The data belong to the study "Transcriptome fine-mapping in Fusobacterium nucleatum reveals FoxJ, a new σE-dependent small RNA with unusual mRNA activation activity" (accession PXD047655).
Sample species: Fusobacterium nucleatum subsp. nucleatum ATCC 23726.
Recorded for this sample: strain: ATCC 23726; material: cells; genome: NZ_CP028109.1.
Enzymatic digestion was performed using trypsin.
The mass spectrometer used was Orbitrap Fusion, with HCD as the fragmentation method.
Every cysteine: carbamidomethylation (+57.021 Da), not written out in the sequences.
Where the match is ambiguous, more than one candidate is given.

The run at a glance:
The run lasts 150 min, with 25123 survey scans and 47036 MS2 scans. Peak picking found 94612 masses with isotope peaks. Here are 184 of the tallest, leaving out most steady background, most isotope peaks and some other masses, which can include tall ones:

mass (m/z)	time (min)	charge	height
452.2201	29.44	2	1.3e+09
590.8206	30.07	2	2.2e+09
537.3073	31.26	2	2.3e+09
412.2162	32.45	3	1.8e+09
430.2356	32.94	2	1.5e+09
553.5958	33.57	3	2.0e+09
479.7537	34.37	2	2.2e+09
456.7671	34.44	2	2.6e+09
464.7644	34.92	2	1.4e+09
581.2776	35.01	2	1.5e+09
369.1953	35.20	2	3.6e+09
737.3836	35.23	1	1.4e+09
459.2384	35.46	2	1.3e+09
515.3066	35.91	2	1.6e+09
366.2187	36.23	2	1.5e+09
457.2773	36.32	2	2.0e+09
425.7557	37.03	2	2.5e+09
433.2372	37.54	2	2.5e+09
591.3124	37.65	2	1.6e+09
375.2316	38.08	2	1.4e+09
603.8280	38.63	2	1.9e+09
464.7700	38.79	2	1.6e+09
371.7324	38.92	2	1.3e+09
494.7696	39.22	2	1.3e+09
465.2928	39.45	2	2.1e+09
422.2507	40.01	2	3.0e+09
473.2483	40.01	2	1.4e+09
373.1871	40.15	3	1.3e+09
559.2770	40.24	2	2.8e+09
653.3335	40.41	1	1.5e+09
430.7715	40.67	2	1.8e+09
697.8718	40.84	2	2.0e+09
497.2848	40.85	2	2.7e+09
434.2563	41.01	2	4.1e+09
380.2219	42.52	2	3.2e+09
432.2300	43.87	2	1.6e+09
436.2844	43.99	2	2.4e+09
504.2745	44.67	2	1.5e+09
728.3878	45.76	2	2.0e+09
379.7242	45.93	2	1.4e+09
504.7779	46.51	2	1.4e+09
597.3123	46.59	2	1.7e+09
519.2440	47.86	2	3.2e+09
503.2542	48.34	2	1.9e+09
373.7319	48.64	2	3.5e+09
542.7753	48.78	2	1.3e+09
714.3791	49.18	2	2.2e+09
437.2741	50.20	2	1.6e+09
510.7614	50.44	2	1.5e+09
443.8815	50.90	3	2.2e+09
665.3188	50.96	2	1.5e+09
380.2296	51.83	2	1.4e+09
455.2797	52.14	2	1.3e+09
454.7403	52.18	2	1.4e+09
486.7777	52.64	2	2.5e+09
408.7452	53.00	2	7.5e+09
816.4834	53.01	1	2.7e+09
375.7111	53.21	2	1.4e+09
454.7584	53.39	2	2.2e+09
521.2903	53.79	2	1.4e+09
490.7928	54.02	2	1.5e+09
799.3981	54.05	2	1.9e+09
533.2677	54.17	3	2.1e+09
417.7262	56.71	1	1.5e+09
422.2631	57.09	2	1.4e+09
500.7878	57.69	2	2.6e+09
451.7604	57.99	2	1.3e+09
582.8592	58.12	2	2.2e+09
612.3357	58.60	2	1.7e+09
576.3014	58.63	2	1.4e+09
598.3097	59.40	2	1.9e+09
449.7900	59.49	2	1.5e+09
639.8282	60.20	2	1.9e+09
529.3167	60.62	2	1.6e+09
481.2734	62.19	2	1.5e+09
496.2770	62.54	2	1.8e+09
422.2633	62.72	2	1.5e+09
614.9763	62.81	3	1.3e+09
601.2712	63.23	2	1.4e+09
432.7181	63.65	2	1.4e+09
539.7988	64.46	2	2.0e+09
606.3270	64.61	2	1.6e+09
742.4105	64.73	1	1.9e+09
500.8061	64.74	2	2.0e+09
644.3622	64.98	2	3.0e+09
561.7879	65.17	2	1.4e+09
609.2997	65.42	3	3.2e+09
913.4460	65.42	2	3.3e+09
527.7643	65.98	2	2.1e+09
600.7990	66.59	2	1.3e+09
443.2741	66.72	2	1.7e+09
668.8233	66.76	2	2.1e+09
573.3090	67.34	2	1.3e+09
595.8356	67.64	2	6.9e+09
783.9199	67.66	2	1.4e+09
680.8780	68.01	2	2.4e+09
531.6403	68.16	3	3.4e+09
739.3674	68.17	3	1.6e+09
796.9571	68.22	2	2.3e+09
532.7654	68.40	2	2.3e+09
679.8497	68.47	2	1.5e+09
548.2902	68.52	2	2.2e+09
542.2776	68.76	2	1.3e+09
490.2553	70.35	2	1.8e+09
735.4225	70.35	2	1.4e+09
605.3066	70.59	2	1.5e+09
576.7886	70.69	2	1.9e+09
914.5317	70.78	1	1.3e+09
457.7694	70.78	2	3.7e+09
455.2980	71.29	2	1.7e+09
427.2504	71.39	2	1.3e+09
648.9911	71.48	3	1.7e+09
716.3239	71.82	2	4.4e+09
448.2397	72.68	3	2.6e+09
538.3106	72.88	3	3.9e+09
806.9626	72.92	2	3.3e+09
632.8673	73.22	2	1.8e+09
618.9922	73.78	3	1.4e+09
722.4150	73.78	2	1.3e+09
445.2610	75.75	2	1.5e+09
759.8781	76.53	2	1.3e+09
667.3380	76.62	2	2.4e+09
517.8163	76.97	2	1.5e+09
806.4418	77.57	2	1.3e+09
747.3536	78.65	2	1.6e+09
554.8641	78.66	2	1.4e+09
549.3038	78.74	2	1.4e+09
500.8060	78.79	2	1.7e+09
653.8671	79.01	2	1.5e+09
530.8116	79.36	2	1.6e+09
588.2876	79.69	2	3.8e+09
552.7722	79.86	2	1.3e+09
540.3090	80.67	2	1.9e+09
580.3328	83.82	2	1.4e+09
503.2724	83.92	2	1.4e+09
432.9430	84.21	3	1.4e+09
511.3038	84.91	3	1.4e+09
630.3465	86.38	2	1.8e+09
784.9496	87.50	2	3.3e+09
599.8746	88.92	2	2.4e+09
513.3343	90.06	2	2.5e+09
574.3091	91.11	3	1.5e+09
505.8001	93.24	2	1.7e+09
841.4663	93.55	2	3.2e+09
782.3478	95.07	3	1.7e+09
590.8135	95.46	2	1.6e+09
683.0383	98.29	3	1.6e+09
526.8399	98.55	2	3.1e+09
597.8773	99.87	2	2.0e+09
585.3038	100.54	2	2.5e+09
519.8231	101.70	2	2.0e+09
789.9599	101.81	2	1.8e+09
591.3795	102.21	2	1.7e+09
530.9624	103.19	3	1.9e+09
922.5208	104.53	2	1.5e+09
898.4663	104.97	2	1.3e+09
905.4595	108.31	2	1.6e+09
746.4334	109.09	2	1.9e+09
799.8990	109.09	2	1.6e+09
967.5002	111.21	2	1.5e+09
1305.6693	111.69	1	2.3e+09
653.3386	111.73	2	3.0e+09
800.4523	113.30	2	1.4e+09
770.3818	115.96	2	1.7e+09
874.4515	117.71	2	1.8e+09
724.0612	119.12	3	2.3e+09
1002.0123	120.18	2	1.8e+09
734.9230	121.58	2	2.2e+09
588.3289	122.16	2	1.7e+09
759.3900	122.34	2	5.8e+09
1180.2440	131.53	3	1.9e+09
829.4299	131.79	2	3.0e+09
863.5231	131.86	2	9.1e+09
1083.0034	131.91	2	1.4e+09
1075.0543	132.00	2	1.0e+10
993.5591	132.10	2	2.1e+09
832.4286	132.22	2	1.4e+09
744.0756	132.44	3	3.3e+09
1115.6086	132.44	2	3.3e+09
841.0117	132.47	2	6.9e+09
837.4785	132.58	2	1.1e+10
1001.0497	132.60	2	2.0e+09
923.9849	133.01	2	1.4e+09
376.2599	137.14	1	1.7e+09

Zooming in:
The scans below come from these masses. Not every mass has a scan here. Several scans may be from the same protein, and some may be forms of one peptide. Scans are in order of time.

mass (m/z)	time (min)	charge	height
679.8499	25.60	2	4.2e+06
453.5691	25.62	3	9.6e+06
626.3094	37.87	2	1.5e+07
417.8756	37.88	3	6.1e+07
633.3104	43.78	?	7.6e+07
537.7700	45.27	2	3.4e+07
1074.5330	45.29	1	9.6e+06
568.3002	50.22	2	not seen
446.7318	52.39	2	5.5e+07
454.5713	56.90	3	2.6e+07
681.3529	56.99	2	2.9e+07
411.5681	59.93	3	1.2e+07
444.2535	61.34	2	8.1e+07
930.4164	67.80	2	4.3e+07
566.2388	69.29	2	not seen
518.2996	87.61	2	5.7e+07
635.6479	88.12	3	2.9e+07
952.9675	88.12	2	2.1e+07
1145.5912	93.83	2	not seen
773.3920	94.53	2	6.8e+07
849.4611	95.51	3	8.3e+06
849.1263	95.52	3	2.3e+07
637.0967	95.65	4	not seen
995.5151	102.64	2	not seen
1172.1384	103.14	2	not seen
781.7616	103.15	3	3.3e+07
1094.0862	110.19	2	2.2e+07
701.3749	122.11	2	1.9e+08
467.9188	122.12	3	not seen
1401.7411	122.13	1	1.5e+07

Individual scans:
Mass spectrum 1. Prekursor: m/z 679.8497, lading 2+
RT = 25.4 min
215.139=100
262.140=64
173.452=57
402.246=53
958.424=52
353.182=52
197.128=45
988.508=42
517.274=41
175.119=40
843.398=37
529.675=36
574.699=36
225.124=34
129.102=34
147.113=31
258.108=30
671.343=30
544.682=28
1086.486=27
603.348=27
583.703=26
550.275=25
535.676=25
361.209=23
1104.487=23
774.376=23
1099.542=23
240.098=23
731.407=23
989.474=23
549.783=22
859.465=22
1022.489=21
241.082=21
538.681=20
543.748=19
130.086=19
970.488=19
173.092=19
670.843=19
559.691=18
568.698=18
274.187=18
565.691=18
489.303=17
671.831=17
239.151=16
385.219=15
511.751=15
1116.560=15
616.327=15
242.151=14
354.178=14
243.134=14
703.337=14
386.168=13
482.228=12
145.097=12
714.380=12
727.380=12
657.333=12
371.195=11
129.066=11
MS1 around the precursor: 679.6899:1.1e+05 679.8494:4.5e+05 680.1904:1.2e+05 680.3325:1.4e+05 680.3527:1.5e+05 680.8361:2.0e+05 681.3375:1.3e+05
Assigned peaks: 215.139 -> a2; 262.140 -> y2; 353.182 -> b3-H2O; 988.508 -> y8; 225.124 -> b2-H2O; 129.102 -> y1-H2O; 147.113 -> y1; 671.343 -> parent-NH3++; 603.348 -> y5; 550.275 -> y9-NH3++; 361.209 -> y3; 1099.542 -> y9-NH3; 731.407 -> y6; 549.783 -> y9-H2O++; 859.465 -> y7; 130.086 -> y1-NH3; 970.488 -> y8-H2O; 670.843 -> parent-H2O++; 489.303 -> y4; 1116.560 -> y9; 243.134 -> b2; 386.168 -> int QEQ; 482.228 -> b4-H2O; 714.380 -> y6-NH3; 371.195 -> b3
Possible peptides:
1. ELQEQQNKVDK | 99%
From: Chaperone protein ClpB (clpB, Q8RHQ8)

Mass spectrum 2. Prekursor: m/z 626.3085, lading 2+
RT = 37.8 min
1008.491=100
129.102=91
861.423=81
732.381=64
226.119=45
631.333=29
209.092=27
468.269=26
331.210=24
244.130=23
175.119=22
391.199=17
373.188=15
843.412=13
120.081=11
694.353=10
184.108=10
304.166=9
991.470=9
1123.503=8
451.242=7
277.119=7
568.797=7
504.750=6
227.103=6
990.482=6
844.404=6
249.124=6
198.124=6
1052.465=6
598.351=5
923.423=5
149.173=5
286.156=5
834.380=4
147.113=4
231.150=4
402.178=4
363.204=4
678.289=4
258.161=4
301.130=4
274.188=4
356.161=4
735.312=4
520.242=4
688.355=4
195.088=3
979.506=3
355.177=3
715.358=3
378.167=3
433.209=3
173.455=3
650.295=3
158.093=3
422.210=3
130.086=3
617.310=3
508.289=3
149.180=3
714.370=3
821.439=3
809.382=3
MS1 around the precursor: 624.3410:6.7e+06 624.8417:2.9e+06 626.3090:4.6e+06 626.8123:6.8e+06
Assigned peaks: 1008.491 -> y8; 861.423 -> y7; 732.381 -> y6; 226.119 -> b2-H2O; 631.333 -> y5; 468.269 -> y4; 331.210 -> y3; 244.130 -> b2; 175.119 -> y1; 391.199 -> b3; 373.188 -> b3-H2O; 843.412 -> y7-H2O; 120.081 -> immonium F; 991.470 -> y8-NH3; 451.242 -> y4-NH3; 277.119 -> int FE; 568.797 -> y9++; 504.750 -> y8++; 227.103 -> b2-NH3; 990.482 -> y8-H2O; 844.404 -> y7-NH3; 249.124 -> int FE-CO; 402.178 -> int TYH; 363.204 -> a3; 301.130 -> int YH; 274.188 -> y2; 520.242 -> b4; 195.088 -> int HG; 715.358 -> y6-NH3; 378.167 -> int FET; 158.093 -> y1-NH3; 422.210 -> y7-H2O++; 617.310 -> parent-H2O++; 714.370 -> y6-H2O
Possible peptides:
1. DKFETYHGVR | 99%
From: Chaperone protein ClpB (clpB, Q8RHQ8)

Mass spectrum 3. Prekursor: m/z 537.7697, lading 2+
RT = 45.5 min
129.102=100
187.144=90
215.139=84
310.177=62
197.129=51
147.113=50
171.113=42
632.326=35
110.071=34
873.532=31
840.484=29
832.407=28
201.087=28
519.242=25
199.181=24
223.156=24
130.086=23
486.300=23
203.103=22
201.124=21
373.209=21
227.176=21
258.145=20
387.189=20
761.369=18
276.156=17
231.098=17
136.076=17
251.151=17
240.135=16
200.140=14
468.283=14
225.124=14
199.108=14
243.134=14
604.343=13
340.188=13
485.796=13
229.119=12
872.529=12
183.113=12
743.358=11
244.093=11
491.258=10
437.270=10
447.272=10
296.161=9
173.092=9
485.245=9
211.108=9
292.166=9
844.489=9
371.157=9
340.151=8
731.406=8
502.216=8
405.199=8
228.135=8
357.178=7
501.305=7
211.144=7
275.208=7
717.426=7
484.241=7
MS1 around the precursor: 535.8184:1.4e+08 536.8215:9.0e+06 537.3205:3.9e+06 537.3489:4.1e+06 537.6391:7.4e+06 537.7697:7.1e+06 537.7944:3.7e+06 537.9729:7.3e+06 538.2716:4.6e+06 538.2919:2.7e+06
Assigned peaks: 129.102 -> y1-H2O; 215.139 -> a2; 147.113 -> y1; 632.326 -> y5; 832.407 -> y7; 519.242 -> y4; 130.086 -> y1-NH3; 258.145 -> y2-H2O; 387.189 -> y3-H2O; 761.369 -> y6; 276.156 -> y2; 225.124 -> b2-H2O; 243.134 -> b2; 743.358 -> y6-H2O; 296.161 -> b3-H2O; 502.216 -> y4-NH3; 405.199 -> y3; 357.178 -> int ELN
Possible peptides:
1. ELAELNEEK | 99%
From: Chaperone protein ClpB (clpB, Q8RHQ8)

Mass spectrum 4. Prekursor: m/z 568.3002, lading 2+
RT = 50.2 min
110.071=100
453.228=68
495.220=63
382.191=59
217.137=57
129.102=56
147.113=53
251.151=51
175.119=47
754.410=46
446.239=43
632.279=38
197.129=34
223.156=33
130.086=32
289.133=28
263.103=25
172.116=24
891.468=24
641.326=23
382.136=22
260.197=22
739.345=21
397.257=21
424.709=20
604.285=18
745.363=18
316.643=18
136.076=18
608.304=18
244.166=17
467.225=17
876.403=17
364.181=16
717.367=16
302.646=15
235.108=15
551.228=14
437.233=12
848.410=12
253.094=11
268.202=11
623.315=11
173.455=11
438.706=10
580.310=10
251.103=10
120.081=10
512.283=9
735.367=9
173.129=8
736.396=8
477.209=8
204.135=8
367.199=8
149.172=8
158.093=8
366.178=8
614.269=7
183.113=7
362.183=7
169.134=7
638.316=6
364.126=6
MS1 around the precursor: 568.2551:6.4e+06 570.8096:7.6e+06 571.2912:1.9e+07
Assigned peaks: 110.071 -> immonium H; 495.220 -> int HLED; 382.191 -> b3; 217.137 -> a2; 129.102 -> y1-H2O; 147.113 -> y1; 251.151 -> int LH; 754.410 -> y6; 446.239 -> y7++; 223.156 -> int LH-CO; 130.086 -> y1-NH3; 891.468 -> y7; 641.326 -> y5; 382.136 -> int EDH; 260.197 -> y2; 739.345 -> b6; 397.257 -> y3; 876.403 -> b7; 364.181 -> b3-H2O; 437.233 -> y7-H2O++; 848.410 -> a7; 253.094 -> int DH; 623.315 -> y5-H2O; 438.706 -> b7++; 512.283 -> y4; 736.396 -> y6-H2O; 366.178 -> int DHI; 364.126 -> int EDH-H2O
Possible peptides:
1. MLHLEDHIK | 99%
From: Chaperone protein ClpB (clpB, Q8RHQ8)

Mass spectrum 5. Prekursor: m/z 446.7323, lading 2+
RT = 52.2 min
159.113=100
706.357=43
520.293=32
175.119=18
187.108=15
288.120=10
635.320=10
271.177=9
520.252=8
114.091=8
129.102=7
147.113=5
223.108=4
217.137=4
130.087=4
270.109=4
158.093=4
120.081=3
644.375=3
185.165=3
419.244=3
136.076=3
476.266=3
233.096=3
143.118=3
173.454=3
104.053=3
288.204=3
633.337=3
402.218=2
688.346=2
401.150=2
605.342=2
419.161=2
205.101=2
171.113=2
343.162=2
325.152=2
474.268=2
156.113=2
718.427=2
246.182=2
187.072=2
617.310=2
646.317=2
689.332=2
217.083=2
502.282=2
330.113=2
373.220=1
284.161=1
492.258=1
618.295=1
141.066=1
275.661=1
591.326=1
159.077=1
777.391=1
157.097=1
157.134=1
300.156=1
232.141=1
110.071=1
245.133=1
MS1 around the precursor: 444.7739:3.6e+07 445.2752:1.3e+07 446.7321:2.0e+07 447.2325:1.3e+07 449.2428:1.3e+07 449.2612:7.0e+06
Assigned peaks: 159.113 -> a2; 706.357 -> y6; 520.293 -> y4; 175.119 -> y1; 187.108 -> b2; 288.120 -> int ADT; 635.320 -> y5; 271.177 -> y2-NH3; 217.137 -> int ML-CO; 270.109 -> int ADT-H2O; 158.093 -> y1-NH3; 419.244 -> y3; 233.096 -> int TM; 143.118 -> int VA-CO; 104.053 -> immonium M; 288.204 -> y2; 402.218 -> y3-NH3; 688.346 -> y6-H2O; 419.161 -> int ADTM; 205.101 -> int TM-CO; 171.113 -> int VA; 187.072 -> int AD; 617.310 -> y5-H2O; 689.332 -> y6-NH3; 217.083 -> int DT; 502.282 -> y4-H2O; 618.295 -> y5-NH3; 159.077 -> int AD-CO; 245.133 -> int ML
Possible peptides:
1. SVADTMLR | 99%
From: Chaperone protein ClpB (clpB, Q8RHQ8)

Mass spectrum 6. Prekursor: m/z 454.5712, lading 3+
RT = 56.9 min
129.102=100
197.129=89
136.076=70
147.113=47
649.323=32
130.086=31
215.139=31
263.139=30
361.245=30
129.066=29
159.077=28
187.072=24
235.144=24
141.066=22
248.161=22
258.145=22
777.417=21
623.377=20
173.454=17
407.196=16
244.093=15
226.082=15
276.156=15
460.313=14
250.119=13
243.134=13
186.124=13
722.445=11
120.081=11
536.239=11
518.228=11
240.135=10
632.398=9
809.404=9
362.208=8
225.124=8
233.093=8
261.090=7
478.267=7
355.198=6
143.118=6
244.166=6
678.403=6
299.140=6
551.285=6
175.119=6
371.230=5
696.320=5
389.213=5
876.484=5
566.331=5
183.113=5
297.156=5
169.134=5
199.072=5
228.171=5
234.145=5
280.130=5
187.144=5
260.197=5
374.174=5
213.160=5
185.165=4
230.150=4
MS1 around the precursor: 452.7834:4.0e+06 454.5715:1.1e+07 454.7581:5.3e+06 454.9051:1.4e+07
Assigned peaks: 129.102 -> y1-H2O; 147.113 -> y1; 649.323 -> y5; 130.086 -> y1-NH3; 215.139 -> a2; 258.145 -> y2-H2O; 777.417 -> y6; 407.196 -> y3; 276.156 -> y2; 243.134 -> b2; 536.239 -> y4; 518.228 -> y4-H2O; 225.124 -> b2-H2O; 551.285 -> y9-H2O++; 371.230 -> int KLE; 389.213 -> y6++; 876.484 -> y7; 374.174 -> int LEM
Possible peptides:
1. EIENVKLEMEK | 99%
From: Chaperone protein ClpB (clpB, Q8RHQ8)

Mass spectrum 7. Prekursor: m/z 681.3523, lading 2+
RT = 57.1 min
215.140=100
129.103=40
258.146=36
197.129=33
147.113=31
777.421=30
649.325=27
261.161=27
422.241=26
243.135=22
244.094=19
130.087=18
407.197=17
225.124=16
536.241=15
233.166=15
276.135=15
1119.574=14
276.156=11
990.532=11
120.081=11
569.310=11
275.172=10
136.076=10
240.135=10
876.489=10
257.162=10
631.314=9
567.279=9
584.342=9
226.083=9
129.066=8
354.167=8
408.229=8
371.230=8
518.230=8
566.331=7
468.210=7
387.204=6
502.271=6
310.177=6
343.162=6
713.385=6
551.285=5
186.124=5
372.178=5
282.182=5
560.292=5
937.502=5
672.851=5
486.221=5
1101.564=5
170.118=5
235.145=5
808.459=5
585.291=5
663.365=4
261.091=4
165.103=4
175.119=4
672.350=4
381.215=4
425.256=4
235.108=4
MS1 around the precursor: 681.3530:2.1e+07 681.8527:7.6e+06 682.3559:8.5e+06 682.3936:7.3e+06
Same neutral mass as scan 6, in a different charge state and at about the same time. The peaks in common include that scan's b2, y1, y2, y3, y4, y5, y6 and y7.
Assigned peaks: 215.140 -> a2; 129.103 -> y1-H2O; 258.146 -> y2-H2O; 147.113 -> y1; 777.421 -> y6; 649.325 -> y5; 243.135 -> b2; 244.094 -> int EN; 130.087 -> y1-NH3; 407.197 -> y3; 225.124 -> b2-H2O; 536.241 -> y4; 1119.574 -> y9; 276.156 -> y2; 990.532 -> y8; 876.489 -> y7; 631.314 -> y5-H2O; 567.279 -> b5-H2O; 226.083 -> int EN-H2O; 354.167 -> b3-H2O; 371.230 -> int KLE; 518.230 -> y4-H2O; 468.210 -> b4-H2O; 502.271 -> int KLEM; 343.162 -> int ENV; 713.385 -> b6; 551.285 -> y9-H2O++; 372.178 -> b3; 560.292 -> y9++; 937.502 -> b8-H2O; 672.851 -> parent-H2O++ M+1; 486.221 -> b4; 1101.564 -> y9-H2O; 808.459 -> b7-H2O; 585.291 -> b5; 261.091 -> int EM; 672.350 -> parent-H2O++
Possible peptides:
1. EIENVKLEMEK | 99%
From: Chaperone protein ClpB (clpB, Q8RHQ8)

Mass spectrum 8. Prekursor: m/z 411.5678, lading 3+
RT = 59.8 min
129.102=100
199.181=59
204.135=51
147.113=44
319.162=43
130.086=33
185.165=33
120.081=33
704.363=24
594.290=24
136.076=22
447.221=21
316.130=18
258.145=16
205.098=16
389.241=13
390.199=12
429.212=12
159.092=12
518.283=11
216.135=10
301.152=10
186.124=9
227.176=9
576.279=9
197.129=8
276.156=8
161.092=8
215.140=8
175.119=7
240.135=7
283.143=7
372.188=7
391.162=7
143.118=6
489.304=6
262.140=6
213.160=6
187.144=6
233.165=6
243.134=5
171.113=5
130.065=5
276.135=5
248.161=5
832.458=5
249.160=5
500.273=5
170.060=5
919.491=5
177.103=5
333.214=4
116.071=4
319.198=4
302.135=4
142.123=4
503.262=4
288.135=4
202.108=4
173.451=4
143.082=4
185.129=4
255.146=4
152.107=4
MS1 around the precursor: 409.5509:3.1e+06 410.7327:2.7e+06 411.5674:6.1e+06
Assigned peaks: 129.102 -> y1-H2O; 147.113 -> y1; 130.086 -> y1-NH3; 185.165 -> a2; 704.363 -> y5; 258.145 -> y2-H2O; 389.241 -> y3; 429.212 -> int WEL; 159.092 -> immonium W; 518.283 -> y4; 276.156 -> y2; 213.160 -> b2; 832.458 -> y6; 500.273 -> y4-H2O; 919.491 -> y7; 503.262 -> int TSKW
Possible peptides:
1. VLTSKWELEK | 99%
From: Chaperone protein ClpB (clpB, Q8RHQ8)

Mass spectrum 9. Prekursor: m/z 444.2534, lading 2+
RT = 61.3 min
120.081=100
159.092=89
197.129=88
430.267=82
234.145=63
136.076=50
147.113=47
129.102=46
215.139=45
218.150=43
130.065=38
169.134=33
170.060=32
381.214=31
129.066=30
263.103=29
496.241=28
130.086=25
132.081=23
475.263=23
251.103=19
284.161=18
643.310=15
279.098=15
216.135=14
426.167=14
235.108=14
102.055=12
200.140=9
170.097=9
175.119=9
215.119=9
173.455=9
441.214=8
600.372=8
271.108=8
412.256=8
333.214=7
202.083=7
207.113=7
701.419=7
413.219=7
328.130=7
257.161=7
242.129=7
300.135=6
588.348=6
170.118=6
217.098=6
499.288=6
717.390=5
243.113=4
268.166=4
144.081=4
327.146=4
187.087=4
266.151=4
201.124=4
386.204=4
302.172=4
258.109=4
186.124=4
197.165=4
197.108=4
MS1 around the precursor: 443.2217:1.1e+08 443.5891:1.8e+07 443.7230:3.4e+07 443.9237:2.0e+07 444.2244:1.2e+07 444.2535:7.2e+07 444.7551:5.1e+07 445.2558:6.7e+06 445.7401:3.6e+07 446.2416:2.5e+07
Assigned peaks: 159.092 -> immonium W; 430.267 -> y4; 234.145 -> y2; 147.113 -> y1; 129.102 -> y1-H2O; 130.086 -> y1-NH3; 284.161 -> int PVS; 216.135 -> y2-H2O; 600.372 -> y6; 412.256 -> y4-H2O; 333.214 -> y3; 701.419 -> y7; 268.166 -> int GIP; 327.146 -> b3-H2O; 266.151 -> int PVS-H2O
Possible peptides:
1. WTGIPVSK | 99%
From: Chaperone protein ClpB (clpB, Q8RHQ8)

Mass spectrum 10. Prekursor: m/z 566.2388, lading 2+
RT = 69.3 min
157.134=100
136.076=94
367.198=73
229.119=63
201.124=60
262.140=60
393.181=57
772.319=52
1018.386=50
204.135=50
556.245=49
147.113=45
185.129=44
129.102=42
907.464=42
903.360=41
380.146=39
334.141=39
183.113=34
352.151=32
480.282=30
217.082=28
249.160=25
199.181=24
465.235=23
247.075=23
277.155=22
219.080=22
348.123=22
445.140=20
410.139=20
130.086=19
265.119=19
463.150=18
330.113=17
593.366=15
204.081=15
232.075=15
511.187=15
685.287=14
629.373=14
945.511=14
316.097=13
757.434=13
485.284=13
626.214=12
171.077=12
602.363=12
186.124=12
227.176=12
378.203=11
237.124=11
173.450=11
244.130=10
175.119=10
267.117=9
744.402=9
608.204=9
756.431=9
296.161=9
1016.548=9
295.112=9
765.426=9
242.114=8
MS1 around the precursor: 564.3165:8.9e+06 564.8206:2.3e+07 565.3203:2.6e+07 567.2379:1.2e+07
Assigned peaks: 136.076 -> immonium Y; 229.119 -> b2; 201.124 -> a2; 262.140 -> y2; 393.181 -> y3; 772.319 -> y6; 1018.386 -> y8; 556.245 -> y4; 147.113 -> y1; 129.102 -> y1-H2O; 903.360 -> y7; 380.146 -> int SEY; 334.141 -> y5-H2O++; 348.123 -> int MSE; 410.139 -> int YMD; 130.086 -> y1-NH3; 463.150 -> int DMSE; 330.113 -> int MSE-H2O; 511.187 -> int MSEY; 685.287 -> y5; 244.130 -> y2-H2O
Possible peptides:
1. IDMSEYMDK | 99%
From: Chaperone protein ClpB (clpB, Q8RHQ8)
Likely co-fragmented peptide: LASTYIIYGK [z=2] - 185.129 -> b2; 204.135 -> y2; 367.198 -> y3; 480.282 -> y4; 593.366 -> y5; 756.431 -> y6

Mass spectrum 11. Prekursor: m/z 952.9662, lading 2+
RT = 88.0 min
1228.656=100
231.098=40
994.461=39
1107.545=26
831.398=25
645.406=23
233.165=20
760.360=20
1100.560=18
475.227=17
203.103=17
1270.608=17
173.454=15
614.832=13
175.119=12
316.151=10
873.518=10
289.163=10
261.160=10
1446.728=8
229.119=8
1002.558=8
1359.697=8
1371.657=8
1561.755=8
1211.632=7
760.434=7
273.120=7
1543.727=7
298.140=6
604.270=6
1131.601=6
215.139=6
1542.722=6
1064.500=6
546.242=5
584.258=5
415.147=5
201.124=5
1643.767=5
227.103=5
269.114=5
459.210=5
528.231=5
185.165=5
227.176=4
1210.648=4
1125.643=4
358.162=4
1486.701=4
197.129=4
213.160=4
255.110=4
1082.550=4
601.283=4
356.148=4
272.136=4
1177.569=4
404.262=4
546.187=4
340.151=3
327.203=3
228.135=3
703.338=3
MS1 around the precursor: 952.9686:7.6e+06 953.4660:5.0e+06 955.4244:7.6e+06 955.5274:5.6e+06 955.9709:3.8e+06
Assigned peaks: 1228.656 -> y10; 231.098 -> b2; 645.406 -> y5; 203.103 -> a2; 614.832 -> y10++; 316.151 -> int IDS; 873.518 -> y7; 1446.728 -> y12; 229.119 -> int ID; 1002.558 -> y8; 1359.697 -> y11; 1561.755 -> y13; 1211.632 -> y10-NH3; 760.434 -> y6; 298.140 -> int IDS-H2O; 1131.601 -> y9; 215.139 -> int LT; 546.242 -> b5; 584.258 -> int PEELD; 201.124 -> int ID-CO; 227.103 -> int PE; 459.210 -> b4; 528.231 -> b5-H2O; 1210.648 -> y10-H2O; 358.162 -> int EID; 197.129 -> int LT-H2O; 356.148 -> int PEE; 404.262 -> y3; 340.151 -> int EID-H2O
Possible peptides:
1. TEIDSMPEELDQLTRK | 99%
From: Chaperone protein ClpB (clpB, Q8RHQ8)

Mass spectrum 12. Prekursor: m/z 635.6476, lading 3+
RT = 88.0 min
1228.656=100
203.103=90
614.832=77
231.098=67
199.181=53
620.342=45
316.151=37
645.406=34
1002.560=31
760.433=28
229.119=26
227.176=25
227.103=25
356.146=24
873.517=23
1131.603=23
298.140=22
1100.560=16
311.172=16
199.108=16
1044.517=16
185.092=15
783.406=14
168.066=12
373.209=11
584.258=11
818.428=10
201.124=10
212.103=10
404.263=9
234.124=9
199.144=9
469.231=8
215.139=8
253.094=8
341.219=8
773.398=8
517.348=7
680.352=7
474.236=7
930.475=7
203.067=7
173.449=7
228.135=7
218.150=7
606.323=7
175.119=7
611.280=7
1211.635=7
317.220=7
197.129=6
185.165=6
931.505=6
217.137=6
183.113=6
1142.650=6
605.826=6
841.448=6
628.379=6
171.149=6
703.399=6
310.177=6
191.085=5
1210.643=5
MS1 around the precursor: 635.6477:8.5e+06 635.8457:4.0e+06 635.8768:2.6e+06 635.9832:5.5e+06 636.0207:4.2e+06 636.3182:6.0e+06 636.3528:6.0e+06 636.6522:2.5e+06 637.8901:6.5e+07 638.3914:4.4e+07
Same neutral mass as scan 11, in a different charge state and at about the same time. Shared peaks include that scan's y3, y5, y6, y7, y8, y9, y10 and y10++.
Assigned peaks: 1228.656 -> y10; 203.103 -> a2; 614.832 -> y10++; 231.098 -> b2; 316.151 -> int IDS; 645.406 -> y5; 1002.560 -> y8; 760.433 -> y6; 229.119 -> int ID; 227.103 -> int PE; 356.146 -> int PEE; 873.517 -> y7; 1131.603 -> y9; 298.140 -> int IDS-H2O; 199.108 -> int PE-CO; 584.258 -> int PEELD; 201.124 -> int ID-CO; 404.263 -> y3; 469.231 -> int PEEL; 215.139 -> int LT; 517.348 -> y4; 680.352 -> y11++; 203.067 -> int DS; 606.323 -> y10-NH3++; 1211.635 -> y10-NH3; 197.129 -> int LT-H2O; 605.826 -> y10-H2O++; 628.379 -> y5-NH3; 1210.643 -> y10-H2O
Possible peptides:
1. TEIDSMPEELDQLTRK | 99%
From: Chaperone protein ClpB (clpB, Q8RHQ8)

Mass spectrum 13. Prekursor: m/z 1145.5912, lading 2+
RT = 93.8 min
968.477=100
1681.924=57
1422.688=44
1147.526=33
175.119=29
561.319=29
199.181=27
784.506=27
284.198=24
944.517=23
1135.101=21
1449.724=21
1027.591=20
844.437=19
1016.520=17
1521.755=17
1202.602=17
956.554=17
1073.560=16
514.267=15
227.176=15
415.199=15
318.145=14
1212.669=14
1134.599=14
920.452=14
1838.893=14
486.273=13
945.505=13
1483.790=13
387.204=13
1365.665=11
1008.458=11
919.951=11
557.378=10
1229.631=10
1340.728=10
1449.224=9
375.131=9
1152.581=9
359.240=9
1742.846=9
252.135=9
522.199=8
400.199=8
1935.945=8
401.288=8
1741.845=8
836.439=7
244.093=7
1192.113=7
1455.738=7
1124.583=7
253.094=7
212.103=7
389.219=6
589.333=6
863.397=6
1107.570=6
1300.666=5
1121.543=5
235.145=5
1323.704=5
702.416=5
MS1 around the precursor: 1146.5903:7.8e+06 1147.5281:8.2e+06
Assigned peaks: 968.477 -> y18++; 1422.688 -> y13; 175.119 -> y1; 199.181 -> a2; 284.198 -> b3; 944.517 -> y9; 1521.755 -> y14; 1202.602 -> y11; 1073.560 -> y10; 514.267 -> int PPGYV; 227.176 -> b2; 415.199 -> int PPGY; 318.145 -> int PGY; 920.452 -> y17++ M+1; 1838.893 -> y17; 1365.665 -> y12; 919.951 -> y17++; 359.240 -> y3; 1742.846 -> y16 M+1; 252.135 -> int PPG; 1935.945 -> y18; 1741.845 -> y16; 244.093 -> int EGG; 589.333 -> y5; 702.416 -> y6
Possible peptides:
1. LIGAPPGYVGYEEGGQLTEAIR | 99%
From: Chaperone protein ClpB (clpB, Q8RHQ8)

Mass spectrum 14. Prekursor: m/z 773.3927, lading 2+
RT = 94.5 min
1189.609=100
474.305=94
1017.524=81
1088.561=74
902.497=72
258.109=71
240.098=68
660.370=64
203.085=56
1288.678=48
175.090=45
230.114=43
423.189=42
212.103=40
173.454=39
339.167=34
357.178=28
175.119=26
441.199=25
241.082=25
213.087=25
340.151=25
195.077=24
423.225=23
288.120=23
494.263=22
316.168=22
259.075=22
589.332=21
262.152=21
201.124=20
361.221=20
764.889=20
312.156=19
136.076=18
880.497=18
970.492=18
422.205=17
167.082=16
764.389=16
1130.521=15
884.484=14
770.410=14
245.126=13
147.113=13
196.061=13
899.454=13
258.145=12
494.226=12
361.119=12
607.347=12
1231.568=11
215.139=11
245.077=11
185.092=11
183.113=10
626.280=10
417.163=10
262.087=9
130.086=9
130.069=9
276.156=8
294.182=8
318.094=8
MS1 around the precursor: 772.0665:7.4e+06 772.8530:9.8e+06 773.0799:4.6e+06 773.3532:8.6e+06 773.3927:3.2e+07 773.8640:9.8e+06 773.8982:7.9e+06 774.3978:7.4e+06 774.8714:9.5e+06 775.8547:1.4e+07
Assigned peaks: 1189.609 -> y11; 474.305 -> y4; 1017.524 -> y9; 1088.561 -> y10; 902.497 -> y8; 258.109 -> b2; 240.098 -> b2-H2O; 660.370 -> y6; 1288.678 -> y12; 230.114 -> a2; 339.167 -> b3-H2O; 357.178 -> b3; 175.119 -> y1; 441.199 -> b4-NH3; 241.082 -> b2-NH3; 340.151 -> b3-NH3; 288.120 -> int TAD; 589.332 -> y5; 262.152 -> y2; 201.124 -> int VT; 361.221 -> y3; 764.889 -> parent-H2O++ M+1; 764.389 -> parent-H2O++; 884.484 -> y8-H2O; 245.126 -> y2-NH3; 245.077 -> int DE; 183.113 -> int VT-H2O; 626.280 -> b6-H2O; 417.163 -> int TADE
Possible peptides:
1. QEVTADEIADIVSR | 99%
From: Chaperone protein ClpB (clpB, Q8RHQ8)

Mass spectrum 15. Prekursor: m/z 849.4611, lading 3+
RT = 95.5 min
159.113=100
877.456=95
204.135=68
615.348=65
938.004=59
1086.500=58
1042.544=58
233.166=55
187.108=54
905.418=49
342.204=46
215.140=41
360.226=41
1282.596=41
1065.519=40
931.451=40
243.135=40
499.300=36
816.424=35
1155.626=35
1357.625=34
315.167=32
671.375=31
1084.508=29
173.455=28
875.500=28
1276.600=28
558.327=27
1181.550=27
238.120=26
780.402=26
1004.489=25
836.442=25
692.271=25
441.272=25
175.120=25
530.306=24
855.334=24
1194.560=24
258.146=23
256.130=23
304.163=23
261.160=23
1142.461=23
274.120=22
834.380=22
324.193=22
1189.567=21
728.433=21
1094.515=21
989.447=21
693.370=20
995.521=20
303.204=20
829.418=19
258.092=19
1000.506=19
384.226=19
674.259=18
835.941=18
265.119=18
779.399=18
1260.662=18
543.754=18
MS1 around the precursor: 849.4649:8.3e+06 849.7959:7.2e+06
Assigned peaks: 159.113 -> a2; 204.135 -> y2; 615.348 -> y7; 938.004 -> y18++; 187.108 -> b2; 360.226 -> y4; 315.167 -> b4; 671.375 -> b7; 875.500 -> y9; 558.327 -> y6; 238.120 -> int GPT-H2O; 836.442 -> b16++ M+1; 258.146 -> b3; 256.130 -> int GPT; 728.433 -> y8; 995.521 -> y19++; 303.204 -> y3; 835.941 -> b16++; 779.399 -> b15++
Possible peptides:
1. SVAGLKDPNRPMGSFIFLGPTGVGK selected as M+1 | 99%
From: Chaperone protein ClpB (clpB, Q8RHQ8)

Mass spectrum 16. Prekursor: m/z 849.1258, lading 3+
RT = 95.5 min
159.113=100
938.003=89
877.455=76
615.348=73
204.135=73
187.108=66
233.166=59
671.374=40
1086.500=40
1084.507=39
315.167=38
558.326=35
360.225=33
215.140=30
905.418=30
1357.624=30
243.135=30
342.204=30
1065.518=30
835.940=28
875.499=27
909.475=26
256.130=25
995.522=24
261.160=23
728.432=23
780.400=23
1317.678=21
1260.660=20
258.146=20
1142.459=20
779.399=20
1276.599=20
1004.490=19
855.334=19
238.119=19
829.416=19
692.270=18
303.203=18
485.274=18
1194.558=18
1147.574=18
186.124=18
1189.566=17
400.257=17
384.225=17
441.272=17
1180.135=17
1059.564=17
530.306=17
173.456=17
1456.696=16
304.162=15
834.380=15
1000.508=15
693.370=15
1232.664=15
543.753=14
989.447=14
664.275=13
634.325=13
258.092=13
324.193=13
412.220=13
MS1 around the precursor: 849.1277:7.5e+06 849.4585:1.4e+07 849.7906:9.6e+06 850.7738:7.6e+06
Assigned peaks: 159.113 -> a2; 938.003 -> y18++; 615.348 -> y7; 204.135 -> y2; 187.108 -> b2; 233.166 -> int FI-CO; 671.374 -> b7; 315.167 -> b4; 558.326 -> y6; 360.225 -> y4; 835.940 -> b16++; 875.499 -> y9; 909.475 -> b17++; 256.130 -> int GPT; 995.522 -> y19++; 261.160 -> int FI; 728.432 -> y8; 258.146 -> b3; 779.399 -> b15++; 238.119 -> int GPT-H2O; 303.203 -> y3; 186.124 -> y2-H2O; 1180.135 -> y23++; 1059.564 -> y20++; 412.220 -> int PTGVG
Possible peptides:
1. SVAGLKDPNRPMGSFIFLGPTGVGK | 99%
From: Chaperone protein ClpB (clpB, Q8RHQ8)

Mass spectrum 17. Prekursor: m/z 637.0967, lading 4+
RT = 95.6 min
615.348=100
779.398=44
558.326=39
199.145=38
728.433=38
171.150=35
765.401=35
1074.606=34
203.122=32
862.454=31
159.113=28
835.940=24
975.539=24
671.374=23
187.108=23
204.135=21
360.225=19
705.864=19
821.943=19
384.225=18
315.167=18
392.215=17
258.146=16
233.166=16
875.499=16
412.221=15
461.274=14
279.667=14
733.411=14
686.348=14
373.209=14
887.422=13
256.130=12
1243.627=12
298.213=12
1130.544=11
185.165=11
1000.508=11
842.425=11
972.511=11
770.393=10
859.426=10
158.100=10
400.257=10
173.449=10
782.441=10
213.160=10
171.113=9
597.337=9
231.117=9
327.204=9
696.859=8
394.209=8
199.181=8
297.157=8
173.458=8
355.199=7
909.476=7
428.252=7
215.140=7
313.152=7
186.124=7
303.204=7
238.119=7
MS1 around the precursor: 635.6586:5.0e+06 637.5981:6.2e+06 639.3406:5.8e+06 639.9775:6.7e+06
The same neutral mass as scan 16, at another charge and at about the same time. Shared peaks include scan 16's b17++, y2, y3, y4, y6, y7, y8 and y9.
Assigned peaks: 615.348 -> y7; 779.398 -> b15++; 558.326 -> y6; 728.433 -> y8; 159.113 -> a2; 835.940 -> b16++; 671.374 -> b7; 187.108 -> b2; 204.135 -> y2; 360.225 -> y4; 705.864 -> b14++; 315.167 -> b4; 258.146 -> b3; 875.499 -> y9; 412.221 -> int PTGVG; 461.274 -> y5; 279.667 -> y6++; 256.130 -> int GPT; 770.393 -> b15-H2O++; 400.257 -> a5; 171.113 -> int VA; 597.337 -> y7-H2O; 696.859 -> b14-H2O++; 297.157 -> b4-H2O; 355.199 -> int PTGV; 909.476 -> b17++; 428.252 -> b5; 313.152 -> int GPTG; 186.124 -> y2-H2O; 303.204 -> y3; 238.119 -> int GPT-H2O
Possible peptides:
1. SVAGLKDPNRPMGSFIFLGPTGVGK | 99%
From: Chaperone protein ClpB (clpB, Q8RHQ8)
Likely co-fragmented peptide: VVVIEDLISTGK [z=2] - 199.145 -> b2; 298.213 -> b3; 392.215 -> y4; 733.411 -> y7; 862.454 -> y8; 975.539 -> y9; 1074.606 -> y10

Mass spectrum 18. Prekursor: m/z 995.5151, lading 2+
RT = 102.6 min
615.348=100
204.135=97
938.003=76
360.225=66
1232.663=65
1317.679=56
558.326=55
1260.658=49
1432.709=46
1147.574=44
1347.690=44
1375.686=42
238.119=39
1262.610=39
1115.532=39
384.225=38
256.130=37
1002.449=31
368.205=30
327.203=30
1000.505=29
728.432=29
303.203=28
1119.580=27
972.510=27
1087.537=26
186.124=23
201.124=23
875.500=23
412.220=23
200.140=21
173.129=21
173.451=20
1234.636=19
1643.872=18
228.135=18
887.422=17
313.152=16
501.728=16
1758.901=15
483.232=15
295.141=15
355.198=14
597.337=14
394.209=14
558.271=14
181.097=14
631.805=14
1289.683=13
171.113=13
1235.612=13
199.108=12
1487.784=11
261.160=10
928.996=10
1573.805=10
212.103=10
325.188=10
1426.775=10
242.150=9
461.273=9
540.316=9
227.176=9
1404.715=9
Relative to scan 16, the neutral mass is about 555.34 Da lighter. Recurring here: scan 16's y2, y3, y4, y6, y7, y8, y9 and y18++. Shifted by that mass, divided by the ion's charge: that scan's b15++ to 501.728 (b9++ here), b16++ to 558.271 (b10++ here), b17++ to 631.805 (b11++ here).
Assigned peaks: 615.348 -> y7; 204.135 -> y2; 938.003 -> y18++; 360.225 -> y4; 558.326 -> y6; 1432.709 -> b13; 1347.690 -> a12; 1375.686 -> b12; 238.119 -> int GPT-H2O; 1262.610 -> b11; 1115.532 -> b10; 256.130 -> int GPT; 1002.449 -> b9; 368.205 -> int PNR; 728.432 -> y8; 303.203 -> y3; 1087.537 -> a10; 186.124 -> y2-H2O; 875.500 -> y9; 412.220 -> int PTGVG; 313.152 -> int GPTG; 501.728 -> b9++; 483.232 -> b4; 355.198 -> int PTGV; 597.337 -> y7-H2O; 558.271 -> b10++; 181.097 -> int PT-H2O; 631.805 -> b11++; 171.113 -> int LG; 199.108 -> int PT; 261.160 -> int FI; 928.996 -> y18-H2O++; 212.103 -> int PN; 461.273 -> y5; 540.316 -> y6-H2O; 1404.715 -> a13
Possible peptides:
1. DPNRPMGSFIFLGPTGVGK | 99%
From: Chaperone protein ClpB (clpB, Q8RHQ8)

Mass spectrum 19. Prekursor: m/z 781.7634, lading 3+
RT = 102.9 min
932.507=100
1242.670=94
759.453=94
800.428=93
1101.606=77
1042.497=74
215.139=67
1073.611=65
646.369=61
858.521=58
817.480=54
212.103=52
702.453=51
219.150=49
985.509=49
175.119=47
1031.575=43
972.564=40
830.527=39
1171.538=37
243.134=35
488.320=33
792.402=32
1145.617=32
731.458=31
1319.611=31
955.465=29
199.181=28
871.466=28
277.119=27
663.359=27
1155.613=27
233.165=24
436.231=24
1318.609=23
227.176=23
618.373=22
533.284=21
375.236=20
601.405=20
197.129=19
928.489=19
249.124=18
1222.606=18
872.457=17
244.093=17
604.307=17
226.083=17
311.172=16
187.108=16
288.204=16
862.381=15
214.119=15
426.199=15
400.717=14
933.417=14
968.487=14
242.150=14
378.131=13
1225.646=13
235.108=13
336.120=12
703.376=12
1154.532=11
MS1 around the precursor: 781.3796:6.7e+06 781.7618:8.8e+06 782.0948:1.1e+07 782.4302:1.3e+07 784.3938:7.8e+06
Assigned peaks: 932.507 -> y8; 1242.670 -> y11; 759.453 -> b6; 1101.606 -> b9; 215.139 -> int TI; 1073.611 -> a9; 646.369 -> b5; 858.521 -> b7; 817.480 -> y7; 212.103 -> int PN; 702.453 -> y6; 175.119 -> y1; 1031.575 -> y9; 972.564 -> b8; 830.527 -> a7; 488.320 -> y4; 1145.617 -> y10; 731.458 -> a6; 199.181 -> int IL-CO; 227.176 -> int IL; 618.373 -> a5; 533.284 -> b4; 601.405 -> y5; 197.129 -> int TI-H2O; 928.489 -> b16++; 244.093 -> int NE; 226.083 -> int NE-H2O; 311.172 -> int PNV; 288.204 -> y2; 214.119 -> int VN; 426.199 -> int PNVD; 1225.646 -> y11-NH3
Possible peptides:
1. RFQTILVNEPNVDDTISILR | 99%
From: Chaperone protein ClpB (clpB, Q8RHQ8)
Likely co-fragmented peptide: ELFESYENIFNR [z=2] - 243.134 -> b2; 436.231 -> y3; 663.359 -> y5; 792.402 -> y6; 955.465 -> y7; 1042.497 -> y8; 1171.538 -> y9; 1318.609 -> y10

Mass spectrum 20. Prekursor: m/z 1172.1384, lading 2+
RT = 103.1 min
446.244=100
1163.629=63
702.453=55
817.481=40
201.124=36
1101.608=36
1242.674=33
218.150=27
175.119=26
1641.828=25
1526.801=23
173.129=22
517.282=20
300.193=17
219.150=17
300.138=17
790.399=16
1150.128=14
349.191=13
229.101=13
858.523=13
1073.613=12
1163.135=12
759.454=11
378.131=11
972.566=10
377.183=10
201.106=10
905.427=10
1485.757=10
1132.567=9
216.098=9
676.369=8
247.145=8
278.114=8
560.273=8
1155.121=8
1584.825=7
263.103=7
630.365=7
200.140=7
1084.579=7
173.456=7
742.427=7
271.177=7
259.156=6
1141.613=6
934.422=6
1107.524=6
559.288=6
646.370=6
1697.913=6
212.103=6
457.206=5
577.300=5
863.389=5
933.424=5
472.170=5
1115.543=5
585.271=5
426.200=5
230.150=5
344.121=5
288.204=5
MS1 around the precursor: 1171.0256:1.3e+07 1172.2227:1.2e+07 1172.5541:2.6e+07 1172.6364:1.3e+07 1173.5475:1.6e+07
Same neutral mass as scan 19, at another charge and at about the same time. Recurring here: scan 19's b7, b8, b9, y1, y2, y6, y7 and y11.
Assigned peaks: 1163.629 -> parent-NH3++; 702.453 -> y6; 817.481 -> y7; 201.124 -> int IS; 1101.608 -> b9; 1242.674 -> y11; 175.119 -> y1; 1641.828 -> b14; 1526.801 -> b13; 173.129 -> int IS-CO; 858.523 -> b7; 1073.613 -> a9; 1163.135 -> parent-H2O++; 759.454 -> b6; 972.566 -> b8; 377.183 -> int FQT; 1485.757 -> y13; 1584.825 -> y14; 1084.579 -> b9-NH3; 742.427 -> b6-NH3; 271.177 -> y2-NH3; 646.370 -> b5; 1697.913 -> y15; 212.103 -> int PN; 426.200 -> int PNVD; 288.204 -> y2
Possible peptides:
1. RFQTILVNEPNVDDTISILR | 90%
From: Chaperone protein ClpB (clpB, Q8RHQ8)

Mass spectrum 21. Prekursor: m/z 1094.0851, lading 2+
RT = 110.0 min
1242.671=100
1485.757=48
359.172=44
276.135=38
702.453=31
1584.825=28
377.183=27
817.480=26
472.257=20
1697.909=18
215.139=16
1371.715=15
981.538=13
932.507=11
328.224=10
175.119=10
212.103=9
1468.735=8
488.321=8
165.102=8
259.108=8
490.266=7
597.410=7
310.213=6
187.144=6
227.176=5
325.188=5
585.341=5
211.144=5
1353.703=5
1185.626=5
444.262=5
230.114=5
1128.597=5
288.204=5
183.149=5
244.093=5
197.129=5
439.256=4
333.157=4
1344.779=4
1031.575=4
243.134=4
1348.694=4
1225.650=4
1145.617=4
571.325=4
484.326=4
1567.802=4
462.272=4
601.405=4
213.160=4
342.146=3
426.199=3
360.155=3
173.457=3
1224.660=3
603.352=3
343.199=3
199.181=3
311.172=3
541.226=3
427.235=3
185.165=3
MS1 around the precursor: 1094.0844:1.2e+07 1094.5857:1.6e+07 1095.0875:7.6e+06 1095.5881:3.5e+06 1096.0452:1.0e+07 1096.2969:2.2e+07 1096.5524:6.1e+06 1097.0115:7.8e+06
Relative to scan 20, the neutral mass is about 156.11 Da lighter. The peaks in common include that scan's y1, y2, y6, y7, y11, y13, y14 and y15. Moved by the same mass: that scan's b5 to 490.266 (b4 here), b6 to 603.352 (b5 here).
Assigned peaks: 1242.671 -> y11; 1485.757 -> y13; 359.172 -> b3-H2O; 276.135 -> b2; 702.453 -> y6; 1584.825 -> y14; 377.183 -> b3; 817.480 -> y7; 472.257 -> b4-H2O; 1697.909 -> y15; 215.139 -> int TI; 1371.715 -> y12; 932.507 -> y8; 328.224 -> int TIL; 175.119 -> y1; 212.103 -> int PN; 1468.735 -> y13-NH3; 488.321 -> y4; 259.108 -> b2-NH3; 490.266 -> b4; 310.213 -> int TIL-H2O; 187.144 -> int TI-CO; 227.176 -> int IL; 325.188 -> int QTI-H2O; 585.341 -> b5-H2O; 1353.703 -> y12-H2O; 230.114 -> int QT; 1128.597 -> y10-NH3; 288.204 -> y2; 244.093 -> int NE; 197.129 -> int TI-H2O; 1031.575 -> y9; 1225.650 -> y11-NH3; 1145.617 -> y10; 1567.802 -> y14-NH3; 462.272 -> a4; 601.405 -> y5; 213.160 -> int LV; 426.199 -> int PNVD; 360.155 -> b3-NH3; 1224.660 -> y11-H2O; 603.352 -> b5; 343.199 -> int QTI; 199.181 -> int IL-CO; 311.172 -> int PNV; 541.226 -> int PNVDD; 185.165 -> int LV-CO
Possible peptides:
1. FQTILVNEPNVDDTISILR | 99%
From: Chaperone protein ClpB (clpB, Q8RHQ8)

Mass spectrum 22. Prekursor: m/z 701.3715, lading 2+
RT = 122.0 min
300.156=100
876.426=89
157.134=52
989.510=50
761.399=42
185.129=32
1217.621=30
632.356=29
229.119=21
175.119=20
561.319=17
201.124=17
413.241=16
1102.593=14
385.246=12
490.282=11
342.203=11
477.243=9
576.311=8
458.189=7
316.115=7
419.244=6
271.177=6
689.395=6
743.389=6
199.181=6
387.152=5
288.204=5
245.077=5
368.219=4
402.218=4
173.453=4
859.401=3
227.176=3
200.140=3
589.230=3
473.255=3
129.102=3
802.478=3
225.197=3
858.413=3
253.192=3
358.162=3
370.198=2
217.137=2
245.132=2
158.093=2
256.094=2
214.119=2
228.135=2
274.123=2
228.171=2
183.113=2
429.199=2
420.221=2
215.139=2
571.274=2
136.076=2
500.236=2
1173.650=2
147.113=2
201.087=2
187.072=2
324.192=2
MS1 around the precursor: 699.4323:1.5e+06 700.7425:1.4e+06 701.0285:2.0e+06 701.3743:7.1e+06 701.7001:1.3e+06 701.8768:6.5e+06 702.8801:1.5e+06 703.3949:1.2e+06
Assigned peaks: 300.156 -> b3; 876.426 -> y8; 157.134 -> a2; 989.510 -> y9; 761.399 -> y7; 185.129 -> b2; 1217.621 -> y11; 632.356 -> y6; 229.119 -> int ID; 175.119 -> y1; 561.319 -> y5; 201.124 -> int ID-CO; 413.241 -> b4; 1102.593 -> y10; 385.246 -> a4; 490.282 -> y4; 342.203 -> int IDL; 316.115 -> int DEA; 419.244 -> y3; 271.177 -> y2-NH3; 743.389 -> y7-H2O; 199.181 -> int LI-CO; 387.152 -> int DEAA; 288.204 -> y2; 245.077 -> int DE; 402.218 -> y3-NH3; 859.401 -> y8-NH3; 227.176 -> int LI; 473.255 -> y4-NH3; 858.413 -> y8-H2O; 358.162 -> int IDE; 217.137 -> int MI-CO; 245.132 -> int MI; 158.093 -> y1-NH3; 214.119 -> int AAA; 274.123 -> int AAM; 429.199 -> int IDEA; 201.087 -> int EA
Possible peptides:
1. AIDLIDEAAAMIR | 99%
From: Chaperone protein ClpB (clpB, Q8RHQ8)

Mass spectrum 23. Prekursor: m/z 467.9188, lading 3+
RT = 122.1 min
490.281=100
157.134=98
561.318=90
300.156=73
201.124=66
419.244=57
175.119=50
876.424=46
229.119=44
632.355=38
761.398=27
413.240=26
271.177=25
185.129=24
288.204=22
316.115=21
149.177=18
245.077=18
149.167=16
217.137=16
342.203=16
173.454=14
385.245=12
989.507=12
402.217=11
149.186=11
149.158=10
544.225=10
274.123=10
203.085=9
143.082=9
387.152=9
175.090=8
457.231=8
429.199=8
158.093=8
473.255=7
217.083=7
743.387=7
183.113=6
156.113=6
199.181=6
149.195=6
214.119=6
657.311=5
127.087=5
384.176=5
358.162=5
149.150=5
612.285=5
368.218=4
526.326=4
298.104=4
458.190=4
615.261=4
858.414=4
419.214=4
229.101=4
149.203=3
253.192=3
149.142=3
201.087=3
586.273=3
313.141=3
The same neutral mass as scan 22, in a different charge state and at about the same time. The peaks in common include scan 22's y2, y3, y4, y5, y6, y7, y8 and y9.
Assigned peaks: 490.281 -> y4; 157.134 -> a2; 561.318 -> y5; 300.156 -> b3; 201.124 -> int ID-CO; 419.244 -> y3; 175.119 -> y1; 876.424 -> y8; 229.119 -> int ID; 632.355 -> y6; 761.398 -> y7; 413.240 -> b4; 271.177 -> y2-NH3; 185.129 -> b2; 288.204 -> y2; 316.115 -> int DEA; 245.077 -> int DE; 342.203 -> int IDL; 385.245 -> a4; 989.507 -> y9; 402.217 -> y3-NH3; 274.123 -> int AAM; 203.085 -> int AM; 143.082 -> int AA; 387.152 -> int DEAA; 175.090 -> int AM-CO; 457.231 -> int DLID; 429.199 -> int IDEA; 158.093 -> y1-NH3; 473.255 -> y4-NH3; 217.083 -> int DE-CO; 743.387 -> y7-H2O; 214.119 -> int AAA; 358.162 -> int IDE; 526.326 -> b5; 298.104 -> int DEA-H2O; 858.414 -> y8-H2O; 201.087 -> int EA
Possible peptides:
1. AIDLIDEAAAMIR | 99%
From: Chaperone protein ClpB (clpB, Q8RHQ8)

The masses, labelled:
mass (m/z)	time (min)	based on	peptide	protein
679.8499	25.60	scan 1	ELQEQQNKVDK	clpB
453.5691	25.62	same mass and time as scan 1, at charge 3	ELQEQQNKVDK	clpB
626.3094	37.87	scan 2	DKFETYHGVR	clpB
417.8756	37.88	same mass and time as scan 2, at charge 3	DKFETYHGVR	clpB
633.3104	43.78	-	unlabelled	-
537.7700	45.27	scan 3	ELAELNEEK	clpB
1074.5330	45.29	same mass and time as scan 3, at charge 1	ELAELNEEK	clpB
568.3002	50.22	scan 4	MLHLEDHIK	clpB
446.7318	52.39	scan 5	SVADTMLR	clpB
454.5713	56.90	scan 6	EIENVKLEMEK	clpB
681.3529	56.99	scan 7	EIENVKLEMEK	clpB
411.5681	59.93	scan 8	VLTSKWELEK	clpB
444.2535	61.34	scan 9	WTGIPVSK	clpB
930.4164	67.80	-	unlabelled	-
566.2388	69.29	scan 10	IDMSEYMDK	clpB
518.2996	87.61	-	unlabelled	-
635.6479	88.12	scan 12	TEIDSMPEELDQLTRK	clpB
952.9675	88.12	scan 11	TEIDSMPEELDQLTRK	clpB
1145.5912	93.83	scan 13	LIGAPPGYVGYEEGGQLTEAIR	clpB
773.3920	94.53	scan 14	QEVTADEIADIVSR	clpB
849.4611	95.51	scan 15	SVAGLKDPNRPMGSFIFLGPTGVGK selected as M+1	clpB
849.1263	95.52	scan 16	SVAGLKDPNRPMGSFIFLGPTGVGK	clpB
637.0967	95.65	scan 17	SVAGLKDPNRPMGSFIFLGPTGVGK	clpB
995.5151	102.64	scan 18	DPNRPMGSFIFLGPTGVGK	clpB
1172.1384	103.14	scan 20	RFQTILVNEPNVDDTISILR	clpB
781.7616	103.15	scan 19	RFQTILVNEPNVDDTISILR	clpB
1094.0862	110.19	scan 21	FQTILVNEPNVDDTISILR	clpB
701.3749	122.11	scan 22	AIDLIDEAAAMIR	clpB
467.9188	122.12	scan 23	AIDLIDEAAAMIR	clpB
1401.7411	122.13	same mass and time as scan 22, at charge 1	AIDLIDEAAAMIR	clpB

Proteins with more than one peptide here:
- Scans 1, 2, 3, 4, 5, 6, 7, 8, 9, 10, 11, 12, 13, 14, 15, 16, 17, 18, 19, 20, 21, 22 and 23: 17 peptides of Chaperone protein ClpB (clpB, Q8RHQ8). These scans cover residues 330-349, 353-362, 388-416, 445-453, 455-464, 476-486, 510-520, 530-551, 560-568, 580-612, 633-641 and 647-668 of its 857 residues.